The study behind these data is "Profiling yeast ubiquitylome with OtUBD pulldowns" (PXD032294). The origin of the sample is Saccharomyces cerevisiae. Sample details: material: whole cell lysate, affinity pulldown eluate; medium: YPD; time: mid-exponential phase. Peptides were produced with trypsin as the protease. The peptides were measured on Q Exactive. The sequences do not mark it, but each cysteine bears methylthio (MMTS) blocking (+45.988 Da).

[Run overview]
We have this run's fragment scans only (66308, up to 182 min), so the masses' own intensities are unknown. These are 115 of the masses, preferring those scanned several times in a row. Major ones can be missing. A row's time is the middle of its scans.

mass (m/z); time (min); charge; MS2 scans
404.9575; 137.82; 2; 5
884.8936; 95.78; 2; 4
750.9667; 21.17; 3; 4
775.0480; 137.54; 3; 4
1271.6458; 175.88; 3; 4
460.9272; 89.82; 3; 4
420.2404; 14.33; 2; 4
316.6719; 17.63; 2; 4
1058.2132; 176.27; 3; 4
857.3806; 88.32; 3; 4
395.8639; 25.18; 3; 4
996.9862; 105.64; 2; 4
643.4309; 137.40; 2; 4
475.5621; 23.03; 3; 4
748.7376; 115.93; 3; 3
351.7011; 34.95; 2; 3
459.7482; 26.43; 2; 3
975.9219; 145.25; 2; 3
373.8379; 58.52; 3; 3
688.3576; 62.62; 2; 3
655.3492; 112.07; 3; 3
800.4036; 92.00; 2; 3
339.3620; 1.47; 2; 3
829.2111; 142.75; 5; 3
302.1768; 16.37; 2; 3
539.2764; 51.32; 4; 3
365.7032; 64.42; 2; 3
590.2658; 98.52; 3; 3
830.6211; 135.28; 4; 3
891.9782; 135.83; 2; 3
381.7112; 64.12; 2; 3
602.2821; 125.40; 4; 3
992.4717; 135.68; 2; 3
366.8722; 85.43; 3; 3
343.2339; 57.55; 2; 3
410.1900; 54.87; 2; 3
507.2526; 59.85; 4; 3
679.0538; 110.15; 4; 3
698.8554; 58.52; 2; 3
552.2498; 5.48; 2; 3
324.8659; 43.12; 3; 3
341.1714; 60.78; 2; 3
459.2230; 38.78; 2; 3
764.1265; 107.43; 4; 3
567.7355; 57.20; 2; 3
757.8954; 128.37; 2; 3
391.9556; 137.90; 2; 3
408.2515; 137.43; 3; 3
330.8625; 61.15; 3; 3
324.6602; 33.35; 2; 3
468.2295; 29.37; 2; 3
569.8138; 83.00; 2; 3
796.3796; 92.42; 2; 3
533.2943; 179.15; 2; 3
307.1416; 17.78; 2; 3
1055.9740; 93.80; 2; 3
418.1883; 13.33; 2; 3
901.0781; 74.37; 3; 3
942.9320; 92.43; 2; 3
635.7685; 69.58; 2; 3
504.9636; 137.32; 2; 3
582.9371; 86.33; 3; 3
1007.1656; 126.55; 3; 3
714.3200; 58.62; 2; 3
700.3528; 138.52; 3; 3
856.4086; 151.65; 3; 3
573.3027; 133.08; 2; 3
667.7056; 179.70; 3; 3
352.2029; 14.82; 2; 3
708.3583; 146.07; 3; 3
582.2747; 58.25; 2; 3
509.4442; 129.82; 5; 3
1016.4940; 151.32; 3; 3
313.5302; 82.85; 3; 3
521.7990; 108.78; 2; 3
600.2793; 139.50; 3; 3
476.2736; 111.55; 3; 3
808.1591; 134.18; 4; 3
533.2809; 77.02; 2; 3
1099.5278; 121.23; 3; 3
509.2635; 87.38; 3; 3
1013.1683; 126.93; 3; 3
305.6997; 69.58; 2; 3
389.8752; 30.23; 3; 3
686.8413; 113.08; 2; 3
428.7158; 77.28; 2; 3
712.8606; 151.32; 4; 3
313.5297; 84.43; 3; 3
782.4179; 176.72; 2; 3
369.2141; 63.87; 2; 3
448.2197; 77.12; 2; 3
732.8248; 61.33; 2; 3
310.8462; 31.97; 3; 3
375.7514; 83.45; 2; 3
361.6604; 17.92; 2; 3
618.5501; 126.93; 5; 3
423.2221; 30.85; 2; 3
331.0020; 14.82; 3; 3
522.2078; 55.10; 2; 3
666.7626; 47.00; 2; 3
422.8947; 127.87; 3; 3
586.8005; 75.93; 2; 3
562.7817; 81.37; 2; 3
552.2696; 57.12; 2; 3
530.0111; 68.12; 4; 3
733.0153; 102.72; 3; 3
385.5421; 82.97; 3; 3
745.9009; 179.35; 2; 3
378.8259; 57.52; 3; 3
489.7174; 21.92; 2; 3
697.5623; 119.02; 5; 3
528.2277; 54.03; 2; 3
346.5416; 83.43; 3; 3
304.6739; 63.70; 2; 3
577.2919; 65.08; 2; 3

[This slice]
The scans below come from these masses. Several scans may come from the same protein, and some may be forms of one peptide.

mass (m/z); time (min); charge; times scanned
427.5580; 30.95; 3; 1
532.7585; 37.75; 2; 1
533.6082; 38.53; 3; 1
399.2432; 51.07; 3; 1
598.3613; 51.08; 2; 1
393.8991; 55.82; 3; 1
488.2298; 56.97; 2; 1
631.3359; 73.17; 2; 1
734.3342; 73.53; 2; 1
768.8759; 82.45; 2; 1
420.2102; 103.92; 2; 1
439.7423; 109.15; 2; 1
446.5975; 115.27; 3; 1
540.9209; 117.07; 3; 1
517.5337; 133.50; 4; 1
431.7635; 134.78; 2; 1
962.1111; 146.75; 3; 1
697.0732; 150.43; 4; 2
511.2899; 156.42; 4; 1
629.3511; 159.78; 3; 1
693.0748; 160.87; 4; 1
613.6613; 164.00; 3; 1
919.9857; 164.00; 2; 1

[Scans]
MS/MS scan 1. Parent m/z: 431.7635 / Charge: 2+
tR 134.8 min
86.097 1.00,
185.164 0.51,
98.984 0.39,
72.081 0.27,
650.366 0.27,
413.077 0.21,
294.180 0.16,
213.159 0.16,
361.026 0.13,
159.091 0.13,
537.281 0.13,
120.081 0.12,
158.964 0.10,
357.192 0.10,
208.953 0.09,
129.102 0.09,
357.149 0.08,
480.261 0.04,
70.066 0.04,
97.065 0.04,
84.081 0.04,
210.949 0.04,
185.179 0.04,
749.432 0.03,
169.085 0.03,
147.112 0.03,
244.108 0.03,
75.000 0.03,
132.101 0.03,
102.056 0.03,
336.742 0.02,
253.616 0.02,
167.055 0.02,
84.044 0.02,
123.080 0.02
Ions assigned: 147.11 = y1, 294.18 = y2, 480.26 = y3, 537.28 = y4, 650.37 = y5, 749.43 = y6, 213.16 = b2, 129.10 = y1-H2O, 185.16 = a2, 244.11 = int GW, 357.19 = int IGW, 72.08 = Imm-V, 84.08 = Imm-K-NH3, 86.10 = Imm-L/I, 120.08 = Imm-F, 159.09 = Imm-W
Candidate peptides:
  LVIGWFK (firm, 99%)

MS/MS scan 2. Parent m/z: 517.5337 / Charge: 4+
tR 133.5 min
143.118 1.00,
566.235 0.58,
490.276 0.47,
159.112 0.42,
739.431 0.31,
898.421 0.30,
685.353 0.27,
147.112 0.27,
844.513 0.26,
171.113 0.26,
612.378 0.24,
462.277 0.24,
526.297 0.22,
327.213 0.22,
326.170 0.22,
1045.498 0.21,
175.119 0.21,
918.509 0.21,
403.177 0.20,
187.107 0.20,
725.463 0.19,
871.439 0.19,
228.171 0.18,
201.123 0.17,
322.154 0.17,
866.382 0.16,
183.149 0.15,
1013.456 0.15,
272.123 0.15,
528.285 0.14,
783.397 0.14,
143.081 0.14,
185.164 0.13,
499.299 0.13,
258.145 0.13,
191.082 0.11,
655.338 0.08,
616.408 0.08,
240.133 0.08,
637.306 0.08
Ions assigned: 147.11 = y1, 526.30 = y4, 655.34 = y5, 783.40 = y6, 898.42 = y7, 1045.50 = y8, 637.31 = y10²⁺, 171.11 = b2, 258.15 = b3, 240.13 = b3-H2O, 143.12 = a2, 326.17 = int PLD
Candidate peptides:
  GLSVVKPLDIFDQEHIEK (firm, 99%)

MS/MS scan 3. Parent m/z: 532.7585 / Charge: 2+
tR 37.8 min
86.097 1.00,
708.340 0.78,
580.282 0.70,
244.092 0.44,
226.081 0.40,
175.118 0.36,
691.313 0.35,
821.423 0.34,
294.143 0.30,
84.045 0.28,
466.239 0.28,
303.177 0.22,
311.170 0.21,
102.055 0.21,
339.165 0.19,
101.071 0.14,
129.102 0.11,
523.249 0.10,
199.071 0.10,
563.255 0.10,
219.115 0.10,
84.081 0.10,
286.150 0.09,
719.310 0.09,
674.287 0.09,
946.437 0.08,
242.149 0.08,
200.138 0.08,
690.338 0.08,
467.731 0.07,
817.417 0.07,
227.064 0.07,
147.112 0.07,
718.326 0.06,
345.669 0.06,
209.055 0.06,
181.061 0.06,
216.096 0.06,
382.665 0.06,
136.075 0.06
Ions assigned: 175.12 = y1, 303.18 = y2, 466.24 = y3, 580.28 = y4, 708.34 = y5, 821.42 = y6, 244.09 = b2, 286.15 = y2-NH3, 563.26 = y4-NH3, 691.31 = y5-NH3, 226.08 = b2-H2O, 227.06 = b2-NH3, 339.17 = b3-H2O, 102.06 = a1, 216.10 = a2, 242.15 = int IQ, 84.05 = Imm-E-H2O, 86.10 = Imm-L/I, 101.07 = Imm-Q, 136.08 = Imm-Y
Candidate peptides:
  ENIQNYQR (firm, 99%)

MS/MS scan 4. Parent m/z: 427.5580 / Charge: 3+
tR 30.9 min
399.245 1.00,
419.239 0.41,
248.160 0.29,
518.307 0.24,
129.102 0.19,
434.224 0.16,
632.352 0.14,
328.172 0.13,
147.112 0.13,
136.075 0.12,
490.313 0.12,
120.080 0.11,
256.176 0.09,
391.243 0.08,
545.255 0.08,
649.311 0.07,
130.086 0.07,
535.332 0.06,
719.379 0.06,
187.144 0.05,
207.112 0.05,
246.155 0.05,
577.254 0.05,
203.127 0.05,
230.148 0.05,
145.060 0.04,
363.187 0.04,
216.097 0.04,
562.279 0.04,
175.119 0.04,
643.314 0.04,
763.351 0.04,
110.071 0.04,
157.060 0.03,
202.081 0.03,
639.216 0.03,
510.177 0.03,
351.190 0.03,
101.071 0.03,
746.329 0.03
Ions assigned: 147.11 = y1, 248.16 = y2, 363.19 = y3, 434.22 = y4, 562.28 = y5, 649.31 = y6, 763.35 = y7, 256.18 = b2, 419.24 = b3, 518.31 = b4, 632.35 = b5, 719.38 = b6, 129.10 = y1-H2O, 130.09 = y1-NH3, 230.15 = y2-H2O, 545.26 = y5-NH3, 746.33 = y7-NH3, 120.08 = b2-NH3²⁺, 351.19 = b6-H2O²⁺, 391.24 = a3, 490.31 = a4, 202.08 = int NS, 216.10 = int SQ, 101.07 = Imm-Q, 136.08 = Imm-Y
Candidate peptides:
  RVYVNSQADTK (firm, 99%)

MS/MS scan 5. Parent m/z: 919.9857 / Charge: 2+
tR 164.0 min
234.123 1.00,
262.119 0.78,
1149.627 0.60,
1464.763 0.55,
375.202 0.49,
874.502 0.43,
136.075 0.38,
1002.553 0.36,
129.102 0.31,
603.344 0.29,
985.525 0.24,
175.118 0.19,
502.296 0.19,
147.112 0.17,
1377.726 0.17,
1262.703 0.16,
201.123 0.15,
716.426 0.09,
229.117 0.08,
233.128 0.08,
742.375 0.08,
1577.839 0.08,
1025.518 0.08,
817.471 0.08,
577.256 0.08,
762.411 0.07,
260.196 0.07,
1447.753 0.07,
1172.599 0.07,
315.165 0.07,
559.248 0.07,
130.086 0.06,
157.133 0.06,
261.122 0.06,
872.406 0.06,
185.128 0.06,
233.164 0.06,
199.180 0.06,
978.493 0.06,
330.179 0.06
Ions assigned: 147.11 = y1, 260.20 = y2, 502.30 = y4, 603.34 = y5, 716.43 = y6, 817.47 = y7, 874.50 = y8, 1002.55 = y9, 1149.63 = y10, 1262.70 = y11, 1377.73 = y12, 1464.76 = y13, 1577.84 = y14, 262.12 = b2, 375.20 = b3, 577.26 = b5, 129.10 = y1-H2O, 130.09 = y1-NH3, 985.53 = y9-NH3, 1447.75 = y13-NH3, 559.25 = b5-H2O, 234.12 = a2, 201.12 = int IS, 229.12 = int DL
Candidate peptides:
  NFISDLFQGTLTNQIK (firm, 99%)

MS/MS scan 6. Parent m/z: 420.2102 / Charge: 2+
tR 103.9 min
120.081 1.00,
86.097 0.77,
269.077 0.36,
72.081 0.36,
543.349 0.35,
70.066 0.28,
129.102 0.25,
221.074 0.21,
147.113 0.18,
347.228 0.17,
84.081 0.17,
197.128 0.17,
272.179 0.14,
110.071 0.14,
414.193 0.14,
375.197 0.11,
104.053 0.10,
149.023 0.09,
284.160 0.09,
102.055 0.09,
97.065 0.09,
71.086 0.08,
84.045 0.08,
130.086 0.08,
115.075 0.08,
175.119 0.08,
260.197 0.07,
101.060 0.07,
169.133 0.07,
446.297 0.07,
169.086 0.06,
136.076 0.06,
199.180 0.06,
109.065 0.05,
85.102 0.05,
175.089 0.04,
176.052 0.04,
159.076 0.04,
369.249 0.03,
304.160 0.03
Ions assigned: 147.11 = y1, 260.20 = y2, 347.23 = y3, 446.30 = y4, 543.35 = y5, 272.18 = y5²⁺, 129.10 = y1-H2O, 130.09 = y1-NH3, 269.08 = a2, 169.13 = int PV-CO, 197.13 = int PV, 284.16 = int PVS, 70.07 = Imm-P, 72.08 = Imm-V, 84.08 = Imm-K-NH3, 86.10 = Imm-L/I, 120.08 = Imm-F
Candidate peptides:
  FCPVSLK (firm, 99%)

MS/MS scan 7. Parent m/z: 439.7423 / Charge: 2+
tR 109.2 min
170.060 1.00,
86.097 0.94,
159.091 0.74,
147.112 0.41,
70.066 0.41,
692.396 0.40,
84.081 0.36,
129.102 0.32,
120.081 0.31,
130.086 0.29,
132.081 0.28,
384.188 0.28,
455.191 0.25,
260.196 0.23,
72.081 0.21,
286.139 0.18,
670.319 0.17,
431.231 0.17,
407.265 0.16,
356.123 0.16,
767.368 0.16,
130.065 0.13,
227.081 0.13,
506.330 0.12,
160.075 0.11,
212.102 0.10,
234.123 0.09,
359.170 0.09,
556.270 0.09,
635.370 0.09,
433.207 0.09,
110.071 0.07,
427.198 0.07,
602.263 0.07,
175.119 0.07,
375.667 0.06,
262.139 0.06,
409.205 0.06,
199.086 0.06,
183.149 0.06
Ions assigned: 147.11 = y1, 260.20 = y2, 407.27 = y3, 506.33 = y4, 635.37 = y5, 692.40 = y6, 129.10 = y1-H2O, 130.09 = y1-NH3, 431.23 = prec-NH3²⁺, 286.14 = int GEV, 433.21 = int GEVF, 72.08 = Imm-V, 84.08 = Imm-K-NH3, 86.10 = Imm-L/I, 120.08 = Imm-F, 159.09 = Imm-W
Candidate peptides:
  WGEVFLK (firm, 99%)

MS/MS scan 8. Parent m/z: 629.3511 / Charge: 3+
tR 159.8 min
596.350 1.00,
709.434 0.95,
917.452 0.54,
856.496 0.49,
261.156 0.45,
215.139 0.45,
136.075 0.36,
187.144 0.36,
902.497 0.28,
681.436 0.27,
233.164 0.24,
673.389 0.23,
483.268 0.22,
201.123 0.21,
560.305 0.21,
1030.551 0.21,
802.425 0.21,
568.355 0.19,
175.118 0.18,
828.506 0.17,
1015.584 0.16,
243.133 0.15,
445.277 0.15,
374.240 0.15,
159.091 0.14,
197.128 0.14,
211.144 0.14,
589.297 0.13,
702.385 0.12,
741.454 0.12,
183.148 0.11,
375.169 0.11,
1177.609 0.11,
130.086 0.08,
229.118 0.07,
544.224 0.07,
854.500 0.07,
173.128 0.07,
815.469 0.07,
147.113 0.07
Ions assigned: 147.11 = y1, 261.16 = y3, 374.24 = y4, 445.28 = y5, 560.31 = y6, 673.39 = y7, 802.43 = y8, 917.45 = y9, 1030.55 = y10, 1177.61 = y11, 702.39 = y13²⁺, 483.27 = b5, 596.35 = b6, 709.43 = b7, 856.50 = b8, 130.09 = y1-NH3, 568.36 = a6, 681.44 = a7, 828.51 = a8, 201.12 = int ID-CO, 215.14 = int EL-CO, 229.12 = int ID, 243.13 = int EL
Candidate peptides:
  SRAPAIIFIDELDAIGGK (firm, 99%)

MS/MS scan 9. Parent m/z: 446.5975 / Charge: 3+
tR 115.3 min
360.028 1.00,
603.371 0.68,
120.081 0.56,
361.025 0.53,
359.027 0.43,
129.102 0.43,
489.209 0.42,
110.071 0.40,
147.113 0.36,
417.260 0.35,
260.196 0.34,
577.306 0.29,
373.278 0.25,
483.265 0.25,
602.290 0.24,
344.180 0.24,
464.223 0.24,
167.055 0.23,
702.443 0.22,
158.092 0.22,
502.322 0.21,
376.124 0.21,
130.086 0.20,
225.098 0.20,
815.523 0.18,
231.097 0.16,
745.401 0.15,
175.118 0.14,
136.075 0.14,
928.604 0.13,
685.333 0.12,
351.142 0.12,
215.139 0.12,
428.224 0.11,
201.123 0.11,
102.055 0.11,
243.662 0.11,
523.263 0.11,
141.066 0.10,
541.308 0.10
Ions assigned: 147.11 = y1, 260.20 = y2, 373.28 = y3, 502.32 = y4, 603.37 = y5, 702.44 = y6, 815.52 = y7, 928.60 = y8, 523.26 = b5, 129.10 = y1-H2O, 130.09 = y1-NH3, 158.09 = a2, 344.18 = int TEL, 102.06 = Imm-E, 110.07 = Imm-H
Candidate peptides:
  NASHILVTELLK (firm, 99%)

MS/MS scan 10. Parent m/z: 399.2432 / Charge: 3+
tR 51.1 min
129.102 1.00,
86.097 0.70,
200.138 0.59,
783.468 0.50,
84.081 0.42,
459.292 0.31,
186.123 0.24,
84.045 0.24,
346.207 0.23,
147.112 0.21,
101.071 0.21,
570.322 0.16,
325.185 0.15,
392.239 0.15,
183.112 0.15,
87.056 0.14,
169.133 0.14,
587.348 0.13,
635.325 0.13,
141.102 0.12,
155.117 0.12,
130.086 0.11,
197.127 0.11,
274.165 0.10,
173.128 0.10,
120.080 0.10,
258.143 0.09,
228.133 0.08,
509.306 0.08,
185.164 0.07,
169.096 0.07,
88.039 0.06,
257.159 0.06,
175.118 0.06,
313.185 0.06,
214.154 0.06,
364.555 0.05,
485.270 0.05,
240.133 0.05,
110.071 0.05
Ions assigned: 147.11 = y1, 346.21 = y3, 459.29 = y4, 587.35 = y5, 783.47 = y7, 392.24 = y7²⁺, 228.13 = b2, 129.10 = y1-H2O, 130.09 = y1-NH3, 258.14 = y2-NH3, 570.32 = y5-NH3, 87.06 = a1, 200.14 = a2, 257.16 = a3, 169.13 = int PV-CO, 186.12 = int GK, 197.13 = int PV, 313.19 = int QLA, 325.19 = int PVQ, 509.31 = int PVQLA, 84.05 = Imm-Q-NH3, 84.08 = Imm-K-NH3, 86.10 = Imm-L/I, 101.07 = Imm-Q
Candidate peptides:
  NLGKPVQLAQK (firm, 99%)

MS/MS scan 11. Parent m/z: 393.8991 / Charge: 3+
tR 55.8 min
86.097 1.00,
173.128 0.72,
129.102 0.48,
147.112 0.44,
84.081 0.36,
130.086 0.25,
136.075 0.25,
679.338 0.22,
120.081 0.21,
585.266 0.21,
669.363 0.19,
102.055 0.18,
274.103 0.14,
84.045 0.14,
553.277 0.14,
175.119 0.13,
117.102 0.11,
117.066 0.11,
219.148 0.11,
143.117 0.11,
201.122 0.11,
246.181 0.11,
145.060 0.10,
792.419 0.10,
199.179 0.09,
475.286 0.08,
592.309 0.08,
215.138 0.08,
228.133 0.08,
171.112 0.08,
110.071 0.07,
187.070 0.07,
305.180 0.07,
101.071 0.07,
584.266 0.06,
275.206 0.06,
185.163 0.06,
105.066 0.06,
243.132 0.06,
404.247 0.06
Ions assigned: 147.11 = y1, 246.18 = y2, 404.25 = y4, 475.29 = y5, 669.36 = y7, 228.13 = b2, 129.10 = y1-H2O, 130.09 = y1-NH3, 84.05 = Imm-Q-NH3, 84.08 = Imm-K-NH3, 86.10 = Imm-L/I, 101.07 = Imm-Q, 110.07 = Imm-H
Candidate peptides:
  VQGLIGHASAVK (firm, 99%)
Probably co-isolated: SGELLSGEMKK (3+, m/z 393.54): 145.06 = b2, 274.10 = b3, 275.21 = y2, 592.31 = y5, 679.34 = y6, 792.42 = y7

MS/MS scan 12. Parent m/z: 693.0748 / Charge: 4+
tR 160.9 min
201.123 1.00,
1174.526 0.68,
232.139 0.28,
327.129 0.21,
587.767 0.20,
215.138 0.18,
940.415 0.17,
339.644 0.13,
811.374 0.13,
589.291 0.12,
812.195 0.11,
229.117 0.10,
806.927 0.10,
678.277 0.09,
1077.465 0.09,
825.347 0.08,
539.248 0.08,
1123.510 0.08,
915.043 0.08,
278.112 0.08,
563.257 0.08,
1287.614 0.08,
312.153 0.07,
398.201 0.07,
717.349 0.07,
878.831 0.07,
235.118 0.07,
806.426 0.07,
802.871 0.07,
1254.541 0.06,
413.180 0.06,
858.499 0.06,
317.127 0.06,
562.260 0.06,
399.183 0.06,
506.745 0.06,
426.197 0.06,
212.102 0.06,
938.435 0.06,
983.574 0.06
Ions assigned: 811.37 = y5, 940.42 = y6, 1077.47 = y7, 1174.53 = y8, 587.77 = y8²⁺, 1287.61 = y9, 229.12 = b2, 201.12 = a2, 212.10 = int PN, 235.12 = int PH, 317.13 = int GQM, 327.13 = int PND, 426.20 = int PNDV, 563.26 = int PNDVH, 678.28 = int PNDVHD
Candidate peptides:
  DIPNDVHDFIGQMLPHEYYFYR (good, 90%)

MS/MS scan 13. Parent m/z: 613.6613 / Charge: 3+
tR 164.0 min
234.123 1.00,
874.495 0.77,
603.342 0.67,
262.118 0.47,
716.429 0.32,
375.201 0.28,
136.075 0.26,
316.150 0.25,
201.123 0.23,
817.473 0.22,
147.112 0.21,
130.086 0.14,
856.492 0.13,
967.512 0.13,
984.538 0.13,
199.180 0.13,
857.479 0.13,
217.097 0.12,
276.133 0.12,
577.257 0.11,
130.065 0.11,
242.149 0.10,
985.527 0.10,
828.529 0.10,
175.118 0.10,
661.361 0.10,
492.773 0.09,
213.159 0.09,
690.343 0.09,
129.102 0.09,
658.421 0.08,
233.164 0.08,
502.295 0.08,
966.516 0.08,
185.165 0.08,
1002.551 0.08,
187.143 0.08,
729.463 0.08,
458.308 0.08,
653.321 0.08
The same neutral mass as scan 5, in a different charge state and at about the same time. The peaks in common include scan 5's b5, y1, y4, y5, y6, y7, y8 and y9.
Ions assigned: 147.11 = y1, 502.30 = y4, 603.34 = y5, 716.43 = y6, 817.47 = y7, 874.50 = y8, 1002.55 = y9, 262.12 = b2, 375.20 = b3, 577.26 = b5, 690.34 = b6, 129.10 = y1-H2O, 130.09 = y1-NH3, 856.49 = y8-H2O, 984.54 = y9-H2O, 985.53 = y9-NH3, 492.77 = y9-H2O²⁺, 234.12 = a2, 201.12 = int IS, 242.15 = int QI, 276.13 = int FQ, 316.15 = int ISD
Candidate peptides:
  NFISDLFQGTLTNQIK (firm, 99%)

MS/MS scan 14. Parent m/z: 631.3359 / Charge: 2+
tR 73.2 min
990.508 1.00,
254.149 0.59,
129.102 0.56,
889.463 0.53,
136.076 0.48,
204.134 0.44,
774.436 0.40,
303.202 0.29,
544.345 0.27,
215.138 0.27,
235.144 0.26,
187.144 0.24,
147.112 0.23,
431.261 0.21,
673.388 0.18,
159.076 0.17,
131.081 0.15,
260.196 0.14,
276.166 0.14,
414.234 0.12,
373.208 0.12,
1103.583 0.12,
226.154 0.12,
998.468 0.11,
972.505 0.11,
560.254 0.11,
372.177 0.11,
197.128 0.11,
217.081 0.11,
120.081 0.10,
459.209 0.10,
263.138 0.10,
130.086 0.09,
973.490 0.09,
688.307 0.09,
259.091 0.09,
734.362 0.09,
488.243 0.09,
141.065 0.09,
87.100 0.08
Ions assigned: 147.11 = y1, 204.13 = y2, 303.20 = y3, 431.26 = y4, 544.35 = y5, 673.39 = y6, 774.44 = y7, 889.46 = y8, 990.51 = y9, 159.08 = b2, 373.21 = b4, 129.10 = y1-H2O, 130.09 = y1-NH3, 414.23 = y4-NH3, 972.51 = y9-H2O, 973.49 = y9-NH3, 141.07 = b2-H2O, 254.15 = b3-H2O, 131.08 = a2, 187.14 = int TI-CO, 197.13 = int TI-H2O, 215.14 = int TI, 217.08 = int TD, 459.21 = int DTEL
Candidate peptides:
  GTITDTELQVGK (firm, 99%)

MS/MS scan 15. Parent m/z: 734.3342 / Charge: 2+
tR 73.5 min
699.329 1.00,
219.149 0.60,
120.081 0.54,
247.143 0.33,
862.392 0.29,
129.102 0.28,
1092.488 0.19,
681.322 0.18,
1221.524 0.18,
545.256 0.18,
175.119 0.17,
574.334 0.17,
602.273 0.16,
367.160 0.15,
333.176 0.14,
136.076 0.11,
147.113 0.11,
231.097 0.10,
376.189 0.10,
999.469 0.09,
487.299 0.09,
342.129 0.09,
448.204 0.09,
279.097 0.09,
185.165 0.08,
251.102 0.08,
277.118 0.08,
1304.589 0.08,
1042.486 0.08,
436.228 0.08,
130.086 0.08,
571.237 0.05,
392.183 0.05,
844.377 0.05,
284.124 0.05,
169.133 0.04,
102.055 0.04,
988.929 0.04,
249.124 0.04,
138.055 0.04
Ions assigned: 147.11 = y1, 333.18 = y3, 448.20 = y4, 545.26 = y5, 602.27 = y6, 699.33 = y7, 862.39 = y8, 1092.49 = y10, 1221.52 = y11, 247.14 = b2, 376.19 = b3, 129.10 = y1-H2O, 130.09 = y1-NH3, 681.32 = y7-H2O, 844.38 = y8-H2O, 219.15 = a2, 231.10 = int ET, 249.12 = int FE-CO, 277.12 = int FE, 367.16 = int PGPN(deam), 102.06 = Imm-E, 120.08 = Imm-F, 136.08 = Imm-Y
Candidate peptides:
  VFETEYPGPN(deam)GEK (firm, 99%)

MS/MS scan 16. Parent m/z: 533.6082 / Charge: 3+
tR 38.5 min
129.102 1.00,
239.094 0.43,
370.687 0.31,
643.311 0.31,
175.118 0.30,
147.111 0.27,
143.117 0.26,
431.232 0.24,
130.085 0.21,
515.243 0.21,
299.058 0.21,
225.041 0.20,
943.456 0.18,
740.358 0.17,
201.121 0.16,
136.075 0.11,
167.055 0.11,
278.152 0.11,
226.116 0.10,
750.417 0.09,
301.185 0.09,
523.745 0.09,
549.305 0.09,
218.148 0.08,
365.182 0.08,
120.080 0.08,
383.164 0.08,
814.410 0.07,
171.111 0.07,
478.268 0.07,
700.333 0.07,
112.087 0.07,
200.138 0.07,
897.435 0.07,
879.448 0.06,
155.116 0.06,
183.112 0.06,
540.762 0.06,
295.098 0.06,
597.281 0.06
Ions assigned: 147.11 = y1, 218.15 = y2, 365.18 = y3, 478.27 = y4, 549.31 = y5, 814.41 = y8, 943.46 = y9, 540.76 = y10²⁺, 700.33 = y13²⁺, 200.14 = b2, 301.19 = b3, 129.10 = y1-H2O, 130.09 = y1-NH3, 201.12 = y2-NH3, 750.42 = y8-CH4SO, 183.11 = b2-NH3, 120.08 = Imm-F
Candidate peptides:
  KATAFHEAGHAIM(ox)AK (firm, 99%)

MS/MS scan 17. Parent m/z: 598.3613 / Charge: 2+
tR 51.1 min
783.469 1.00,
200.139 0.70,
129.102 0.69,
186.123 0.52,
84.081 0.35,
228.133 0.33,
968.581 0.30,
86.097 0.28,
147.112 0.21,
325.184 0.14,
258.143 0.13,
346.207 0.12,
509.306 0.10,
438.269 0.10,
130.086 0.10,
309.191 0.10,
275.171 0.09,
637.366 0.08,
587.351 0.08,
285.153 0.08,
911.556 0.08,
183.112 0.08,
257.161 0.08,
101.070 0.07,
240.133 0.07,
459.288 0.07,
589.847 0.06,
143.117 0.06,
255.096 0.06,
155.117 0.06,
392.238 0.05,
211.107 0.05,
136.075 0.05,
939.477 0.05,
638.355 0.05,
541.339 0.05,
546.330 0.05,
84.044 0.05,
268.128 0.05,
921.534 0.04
Same neutral mass as scan 10, in a different charge state and at about the same time. Shared peaks include scan 10's b2, y1, y3, y4, y5, y7 and y7²⁺.
Ions assigned: 147.11 = y1, 275.17 = y2, 346.21 = y3, 459.29 = y4, 587.35 = y5, 783.47 = y7, 392.24 = y7²⁺, 911.56 = y8, 968.58 = y9, 541.34 = y10²⁺, 228.13 = b2, 285.15 = b3, 921.53 = b9, 129.10 = y1-H2O, 130.09 = y1-NH3, 258.14 = y2-NH3, 211.11 = b2-NH3, 268.13 = b3-NH3, 200.14 = a2, 257.16 = a3, 589.85 = prec-NH3²⁺, 186.12 = int GK, 325.18 = int PVQ, 438.27 = int PVQL, 509.31 = int PVQLA, 637.37 = int PVQLAQ, 84.04 = Imm-Q-NH3, 84.08 = Imm-K-NH3, 86.10 = Imm-L/I, 101.07 = Imm-Q
Candidate peptides:
  NLGKPVQLAQK (firm, 99%)

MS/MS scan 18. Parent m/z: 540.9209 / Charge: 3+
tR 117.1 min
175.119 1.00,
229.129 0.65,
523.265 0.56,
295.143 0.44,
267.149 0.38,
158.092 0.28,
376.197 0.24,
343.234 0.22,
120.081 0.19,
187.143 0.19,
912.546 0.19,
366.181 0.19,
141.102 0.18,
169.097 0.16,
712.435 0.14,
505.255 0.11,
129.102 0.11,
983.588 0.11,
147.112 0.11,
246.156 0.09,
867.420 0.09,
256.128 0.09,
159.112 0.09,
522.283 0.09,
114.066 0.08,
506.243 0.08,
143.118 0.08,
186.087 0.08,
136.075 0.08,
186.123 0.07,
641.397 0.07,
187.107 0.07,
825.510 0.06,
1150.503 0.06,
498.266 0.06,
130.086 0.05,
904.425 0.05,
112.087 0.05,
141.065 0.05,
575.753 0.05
Ions assigned: 147.11 = y1, 904.43 = y7, 1150.50 = y9, 575.75 = y9²⁺, 186.09 = b2, 129.10 = y1-H2O, 130.09 = y1-NH3, 267.15 = b3-H2O, 158.09 = a2, 120.08 = Imm-F
Candidate peptides:
  NAVSVDMSHFEWAK (good, 90%)

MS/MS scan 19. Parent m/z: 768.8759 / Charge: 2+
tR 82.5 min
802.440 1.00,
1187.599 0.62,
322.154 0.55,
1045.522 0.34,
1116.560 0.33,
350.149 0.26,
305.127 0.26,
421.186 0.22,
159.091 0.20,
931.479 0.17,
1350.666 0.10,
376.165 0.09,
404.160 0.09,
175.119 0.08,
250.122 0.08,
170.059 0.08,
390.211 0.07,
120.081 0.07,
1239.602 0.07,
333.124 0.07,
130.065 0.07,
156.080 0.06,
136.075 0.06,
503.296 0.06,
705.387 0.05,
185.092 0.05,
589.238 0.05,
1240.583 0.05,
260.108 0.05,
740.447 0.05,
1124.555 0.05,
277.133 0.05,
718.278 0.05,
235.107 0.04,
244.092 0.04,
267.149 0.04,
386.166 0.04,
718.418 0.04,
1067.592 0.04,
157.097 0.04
Ions assigned: 175.12 = y1, 390.21 = y3, 503.30 = y4, 705.39 = y6, 802.44 = y7, 931.48 = y8, 1045.52 = y9, 1116.56 = y10, 1187.60 = y11, 1350.67 = y12, 350.15 = b2, 421.19 = b3, 589.24 = b5-NH3, 718.28 = b6-NH3, 322.15 = a2, 235.11 = int YA, 244.09 = int NE, 386.17 = int AANE, 136.08 = Imm-Y, 159.09 = Imm-W
Candidate peptides:
  WYAANEPTTLTNR (firm, 99%)

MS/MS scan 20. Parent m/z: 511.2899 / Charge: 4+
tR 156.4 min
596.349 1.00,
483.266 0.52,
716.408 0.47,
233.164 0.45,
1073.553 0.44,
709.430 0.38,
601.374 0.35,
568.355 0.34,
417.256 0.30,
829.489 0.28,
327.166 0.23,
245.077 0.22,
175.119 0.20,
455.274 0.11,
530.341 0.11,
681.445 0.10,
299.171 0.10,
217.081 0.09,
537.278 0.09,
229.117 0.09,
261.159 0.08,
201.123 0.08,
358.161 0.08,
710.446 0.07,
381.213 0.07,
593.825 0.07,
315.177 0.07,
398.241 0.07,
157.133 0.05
Against scan 8, the neutral mass is about 156.10 Da heavier. Shared peaks include scan 8's b5, b6 and b7. Shifted by that mass: scan 8's y3 to 417.26 (y4 here), y4 to 530.34 (y5 here), y5 to 601.37 (y6 here), y6 to 716.41 (y7 here), y7 to 829.49 (y8 here).
Ions assigned: 175.12 = y1, 417.26 = y4, 530.34 = y5, 601.37 = y6, 716.41 = y7, 829.49 = y8, 1073.55 = y10, 537.28 = y10²⁺, 593.83 = y11²⁺, 315.18 = b3, 483.27 = b5, 596.35 = b6, 709.43 = b7, 455.27 = a5, 568.36 = a6, 201.12 = int ID-CO, 217.08 = int DE-CO, 229.12 = int ID, 233.16 = int IF-CO, 245.08 = int DE, 261.16 = int IF, 299.17 = int AIGG, 358.16 = int IDE
Candidate peptides:
  SRAPAIIFIDELDAIGGKR (firm, 99%)

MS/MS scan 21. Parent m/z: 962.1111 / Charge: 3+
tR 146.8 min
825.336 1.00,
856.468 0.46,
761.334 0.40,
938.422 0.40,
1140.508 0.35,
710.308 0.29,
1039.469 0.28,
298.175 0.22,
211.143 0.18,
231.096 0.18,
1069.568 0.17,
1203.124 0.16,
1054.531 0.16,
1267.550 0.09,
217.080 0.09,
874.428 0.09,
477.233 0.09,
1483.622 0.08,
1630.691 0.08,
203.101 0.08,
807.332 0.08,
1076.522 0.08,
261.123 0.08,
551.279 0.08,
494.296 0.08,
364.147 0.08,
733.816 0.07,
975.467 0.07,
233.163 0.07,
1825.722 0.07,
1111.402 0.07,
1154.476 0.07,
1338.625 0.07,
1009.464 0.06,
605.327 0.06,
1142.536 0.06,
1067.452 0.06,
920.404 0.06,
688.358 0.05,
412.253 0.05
Ions assigned: 710.31 = y7, 825.34 = y8, 938.42 = y9, 1039.47 = y10, 1140.51 = y11, 231.10 = b2, 1067.45 = b9, 1154.48 = b10, 1267.55 = b11, 1483.62 = b13, 1630.69 = b14, 761.33 = y8-CH4SO, 807.33 = y8-H2O, 920.40 = y9-H2O, 975.47 = y10-CH4SO, 733.82 = b13-NH3²⁺, 203.10 = a2, 217.08 = int SE, 364.15 = int EFS, 477.23 = int EFSI
Candidate peptides:
  TETSDEKEFSISEFITTIN(deam)GSSNM(ox)AK selected as M+1 (good, 90%)

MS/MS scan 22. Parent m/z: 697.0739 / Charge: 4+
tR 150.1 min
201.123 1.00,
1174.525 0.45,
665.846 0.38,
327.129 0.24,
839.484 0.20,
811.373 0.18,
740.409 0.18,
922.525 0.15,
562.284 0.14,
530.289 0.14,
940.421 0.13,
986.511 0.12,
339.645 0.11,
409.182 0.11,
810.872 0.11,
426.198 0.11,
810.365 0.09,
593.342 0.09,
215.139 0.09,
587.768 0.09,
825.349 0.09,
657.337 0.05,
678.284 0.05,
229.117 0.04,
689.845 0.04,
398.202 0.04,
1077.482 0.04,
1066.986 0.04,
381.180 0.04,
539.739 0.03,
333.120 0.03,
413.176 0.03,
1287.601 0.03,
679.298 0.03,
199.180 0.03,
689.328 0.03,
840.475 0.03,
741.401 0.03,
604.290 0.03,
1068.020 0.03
Compared with scan 12, this peptide measures about 16.00 Da heavier. The peaks in common include that scan's b2, y5, y6, y7, y8, y8²⁺ and y9.
Ions assigned: 811.37 = y5, 940.42 = y6, 1077.48 = y7, 1174.53 = y8, 587.77 = y8²⁺, 1287.60 = y9, 810.37 = y12²⁺, 229.12 = b2, 201.12 = a2, 327.13 = int PND, 333.12 = int GQM(ox), 426.20 = int PNDV, 678.28 = int PNDVHD, 810.87 = y12²⁺ isotope
Candidate peptides:
  DIPNDVHDFIGQM(ox)LPHEYYFYR (good, 90%)

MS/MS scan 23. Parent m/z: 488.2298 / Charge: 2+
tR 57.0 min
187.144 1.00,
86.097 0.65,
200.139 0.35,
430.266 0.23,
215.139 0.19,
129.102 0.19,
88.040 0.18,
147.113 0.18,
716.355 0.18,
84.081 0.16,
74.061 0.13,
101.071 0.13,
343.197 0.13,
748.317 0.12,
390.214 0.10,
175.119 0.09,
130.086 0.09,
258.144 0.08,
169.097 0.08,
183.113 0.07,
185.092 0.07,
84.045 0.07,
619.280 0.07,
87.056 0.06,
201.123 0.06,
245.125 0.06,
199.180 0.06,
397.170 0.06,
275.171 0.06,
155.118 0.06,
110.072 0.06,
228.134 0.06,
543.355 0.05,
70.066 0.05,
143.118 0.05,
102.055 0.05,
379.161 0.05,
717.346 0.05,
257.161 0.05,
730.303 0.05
Ions assigned: 147.11 = y1, 390.21 = y3, 619.28 = y5, 228.13 = b2, 129.10 = y1-H2O, 130.09 = y1-NH3, 87.06 = a1, 200.14 = a2, 84.05 = Imm-E-H2O, 84.08 = Imm-K-NH3, 86.10 = Imm-L/I, 88.04 = Imm-D, 102.06 = Imm-E
Candidate peptides:
  NLENDGWK (firm, 99%)

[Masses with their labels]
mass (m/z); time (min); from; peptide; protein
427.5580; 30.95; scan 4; RVYVNSQADTK; HIS7
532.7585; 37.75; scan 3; ENIQNYQR; MKT1
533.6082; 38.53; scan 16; KATAFHEAGHAIM(ox)AK; YME1
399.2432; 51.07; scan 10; NLGKPVQLAQK; HIS7
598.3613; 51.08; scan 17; NLGKPVQLAQK; HIS7
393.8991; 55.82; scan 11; VQGLIGHASAVK; SEC23
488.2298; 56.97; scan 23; NLENDGWK; HIS7
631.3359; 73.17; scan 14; GTITDTELQVGK; CWH43
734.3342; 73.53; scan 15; VFETEYPGPN(deam)GEK; HIS7
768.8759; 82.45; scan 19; WYAANEPTTLTNR; MKT1
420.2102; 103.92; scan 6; FCPVSLK; IRA1
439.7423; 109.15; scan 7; WGEVFLK; MKT1
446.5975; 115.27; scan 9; NASHILVTELLK; IRA1
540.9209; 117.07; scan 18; NAVSVDMSHFEWAK; YME1
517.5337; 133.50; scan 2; GLSVVKPLDIFDQEHIEK; IRA1
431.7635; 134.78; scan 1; LVIGWFK; IRA1
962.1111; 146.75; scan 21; TETSDEKEFSISEFITTIN(deam)GSSNM(ox)AK selected as M+1; MKT1
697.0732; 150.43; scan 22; DIPNDVHDFIGQM(ox)LPHEYYFYR; MKT1
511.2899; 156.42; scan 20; SRAPAIIFIDELDAIGGKR; YME1
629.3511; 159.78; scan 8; SRAPAIIFIDELDAIGGK; YME1
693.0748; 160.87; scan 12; DIPNDVHDFIGQMLPHEYYFYR; MKT1
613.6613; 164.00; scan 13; NFISDLFQGTLTNQIK; UBP13
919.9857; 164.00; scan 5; NFISDLFQGTLTNQIK; UBP13

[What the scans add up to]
- Scans 1, 2, 6 and 9: 4 peptides of Inhibitory regulator protein IRA1 (IRA1, P18963). These scans cover residues 1514-1520, 1725-1736, 2206-2212 and 3047-3064 of its 3092 residues.
- Scans 3, 7, 12, 19, 21 and 22: 5 peptides of Post-transcriptional regulator MKT1 (MKT1, P40850). These scans cover residues 310-317, 399-420, 489-501, 517-542 and 596-602 of its 830 residues.
- Scans 4, 10, 15, 17 and 23: 4 peptides of Imidazole glycerol phosphate synthase hisHF (HIS7, P33734). These scans cover residues 160-167, 275-285, 407-417 and 420-432 of its 552 residues.
- Scans 8, 16, 18 and 20: 4 peptides of Mitochondrial inner membrane i-AAA protease supercomplex subunit YME1 (YME1, P32795). These scans cover residues 371-389, 502-515 and 535-549 of its 747 residues.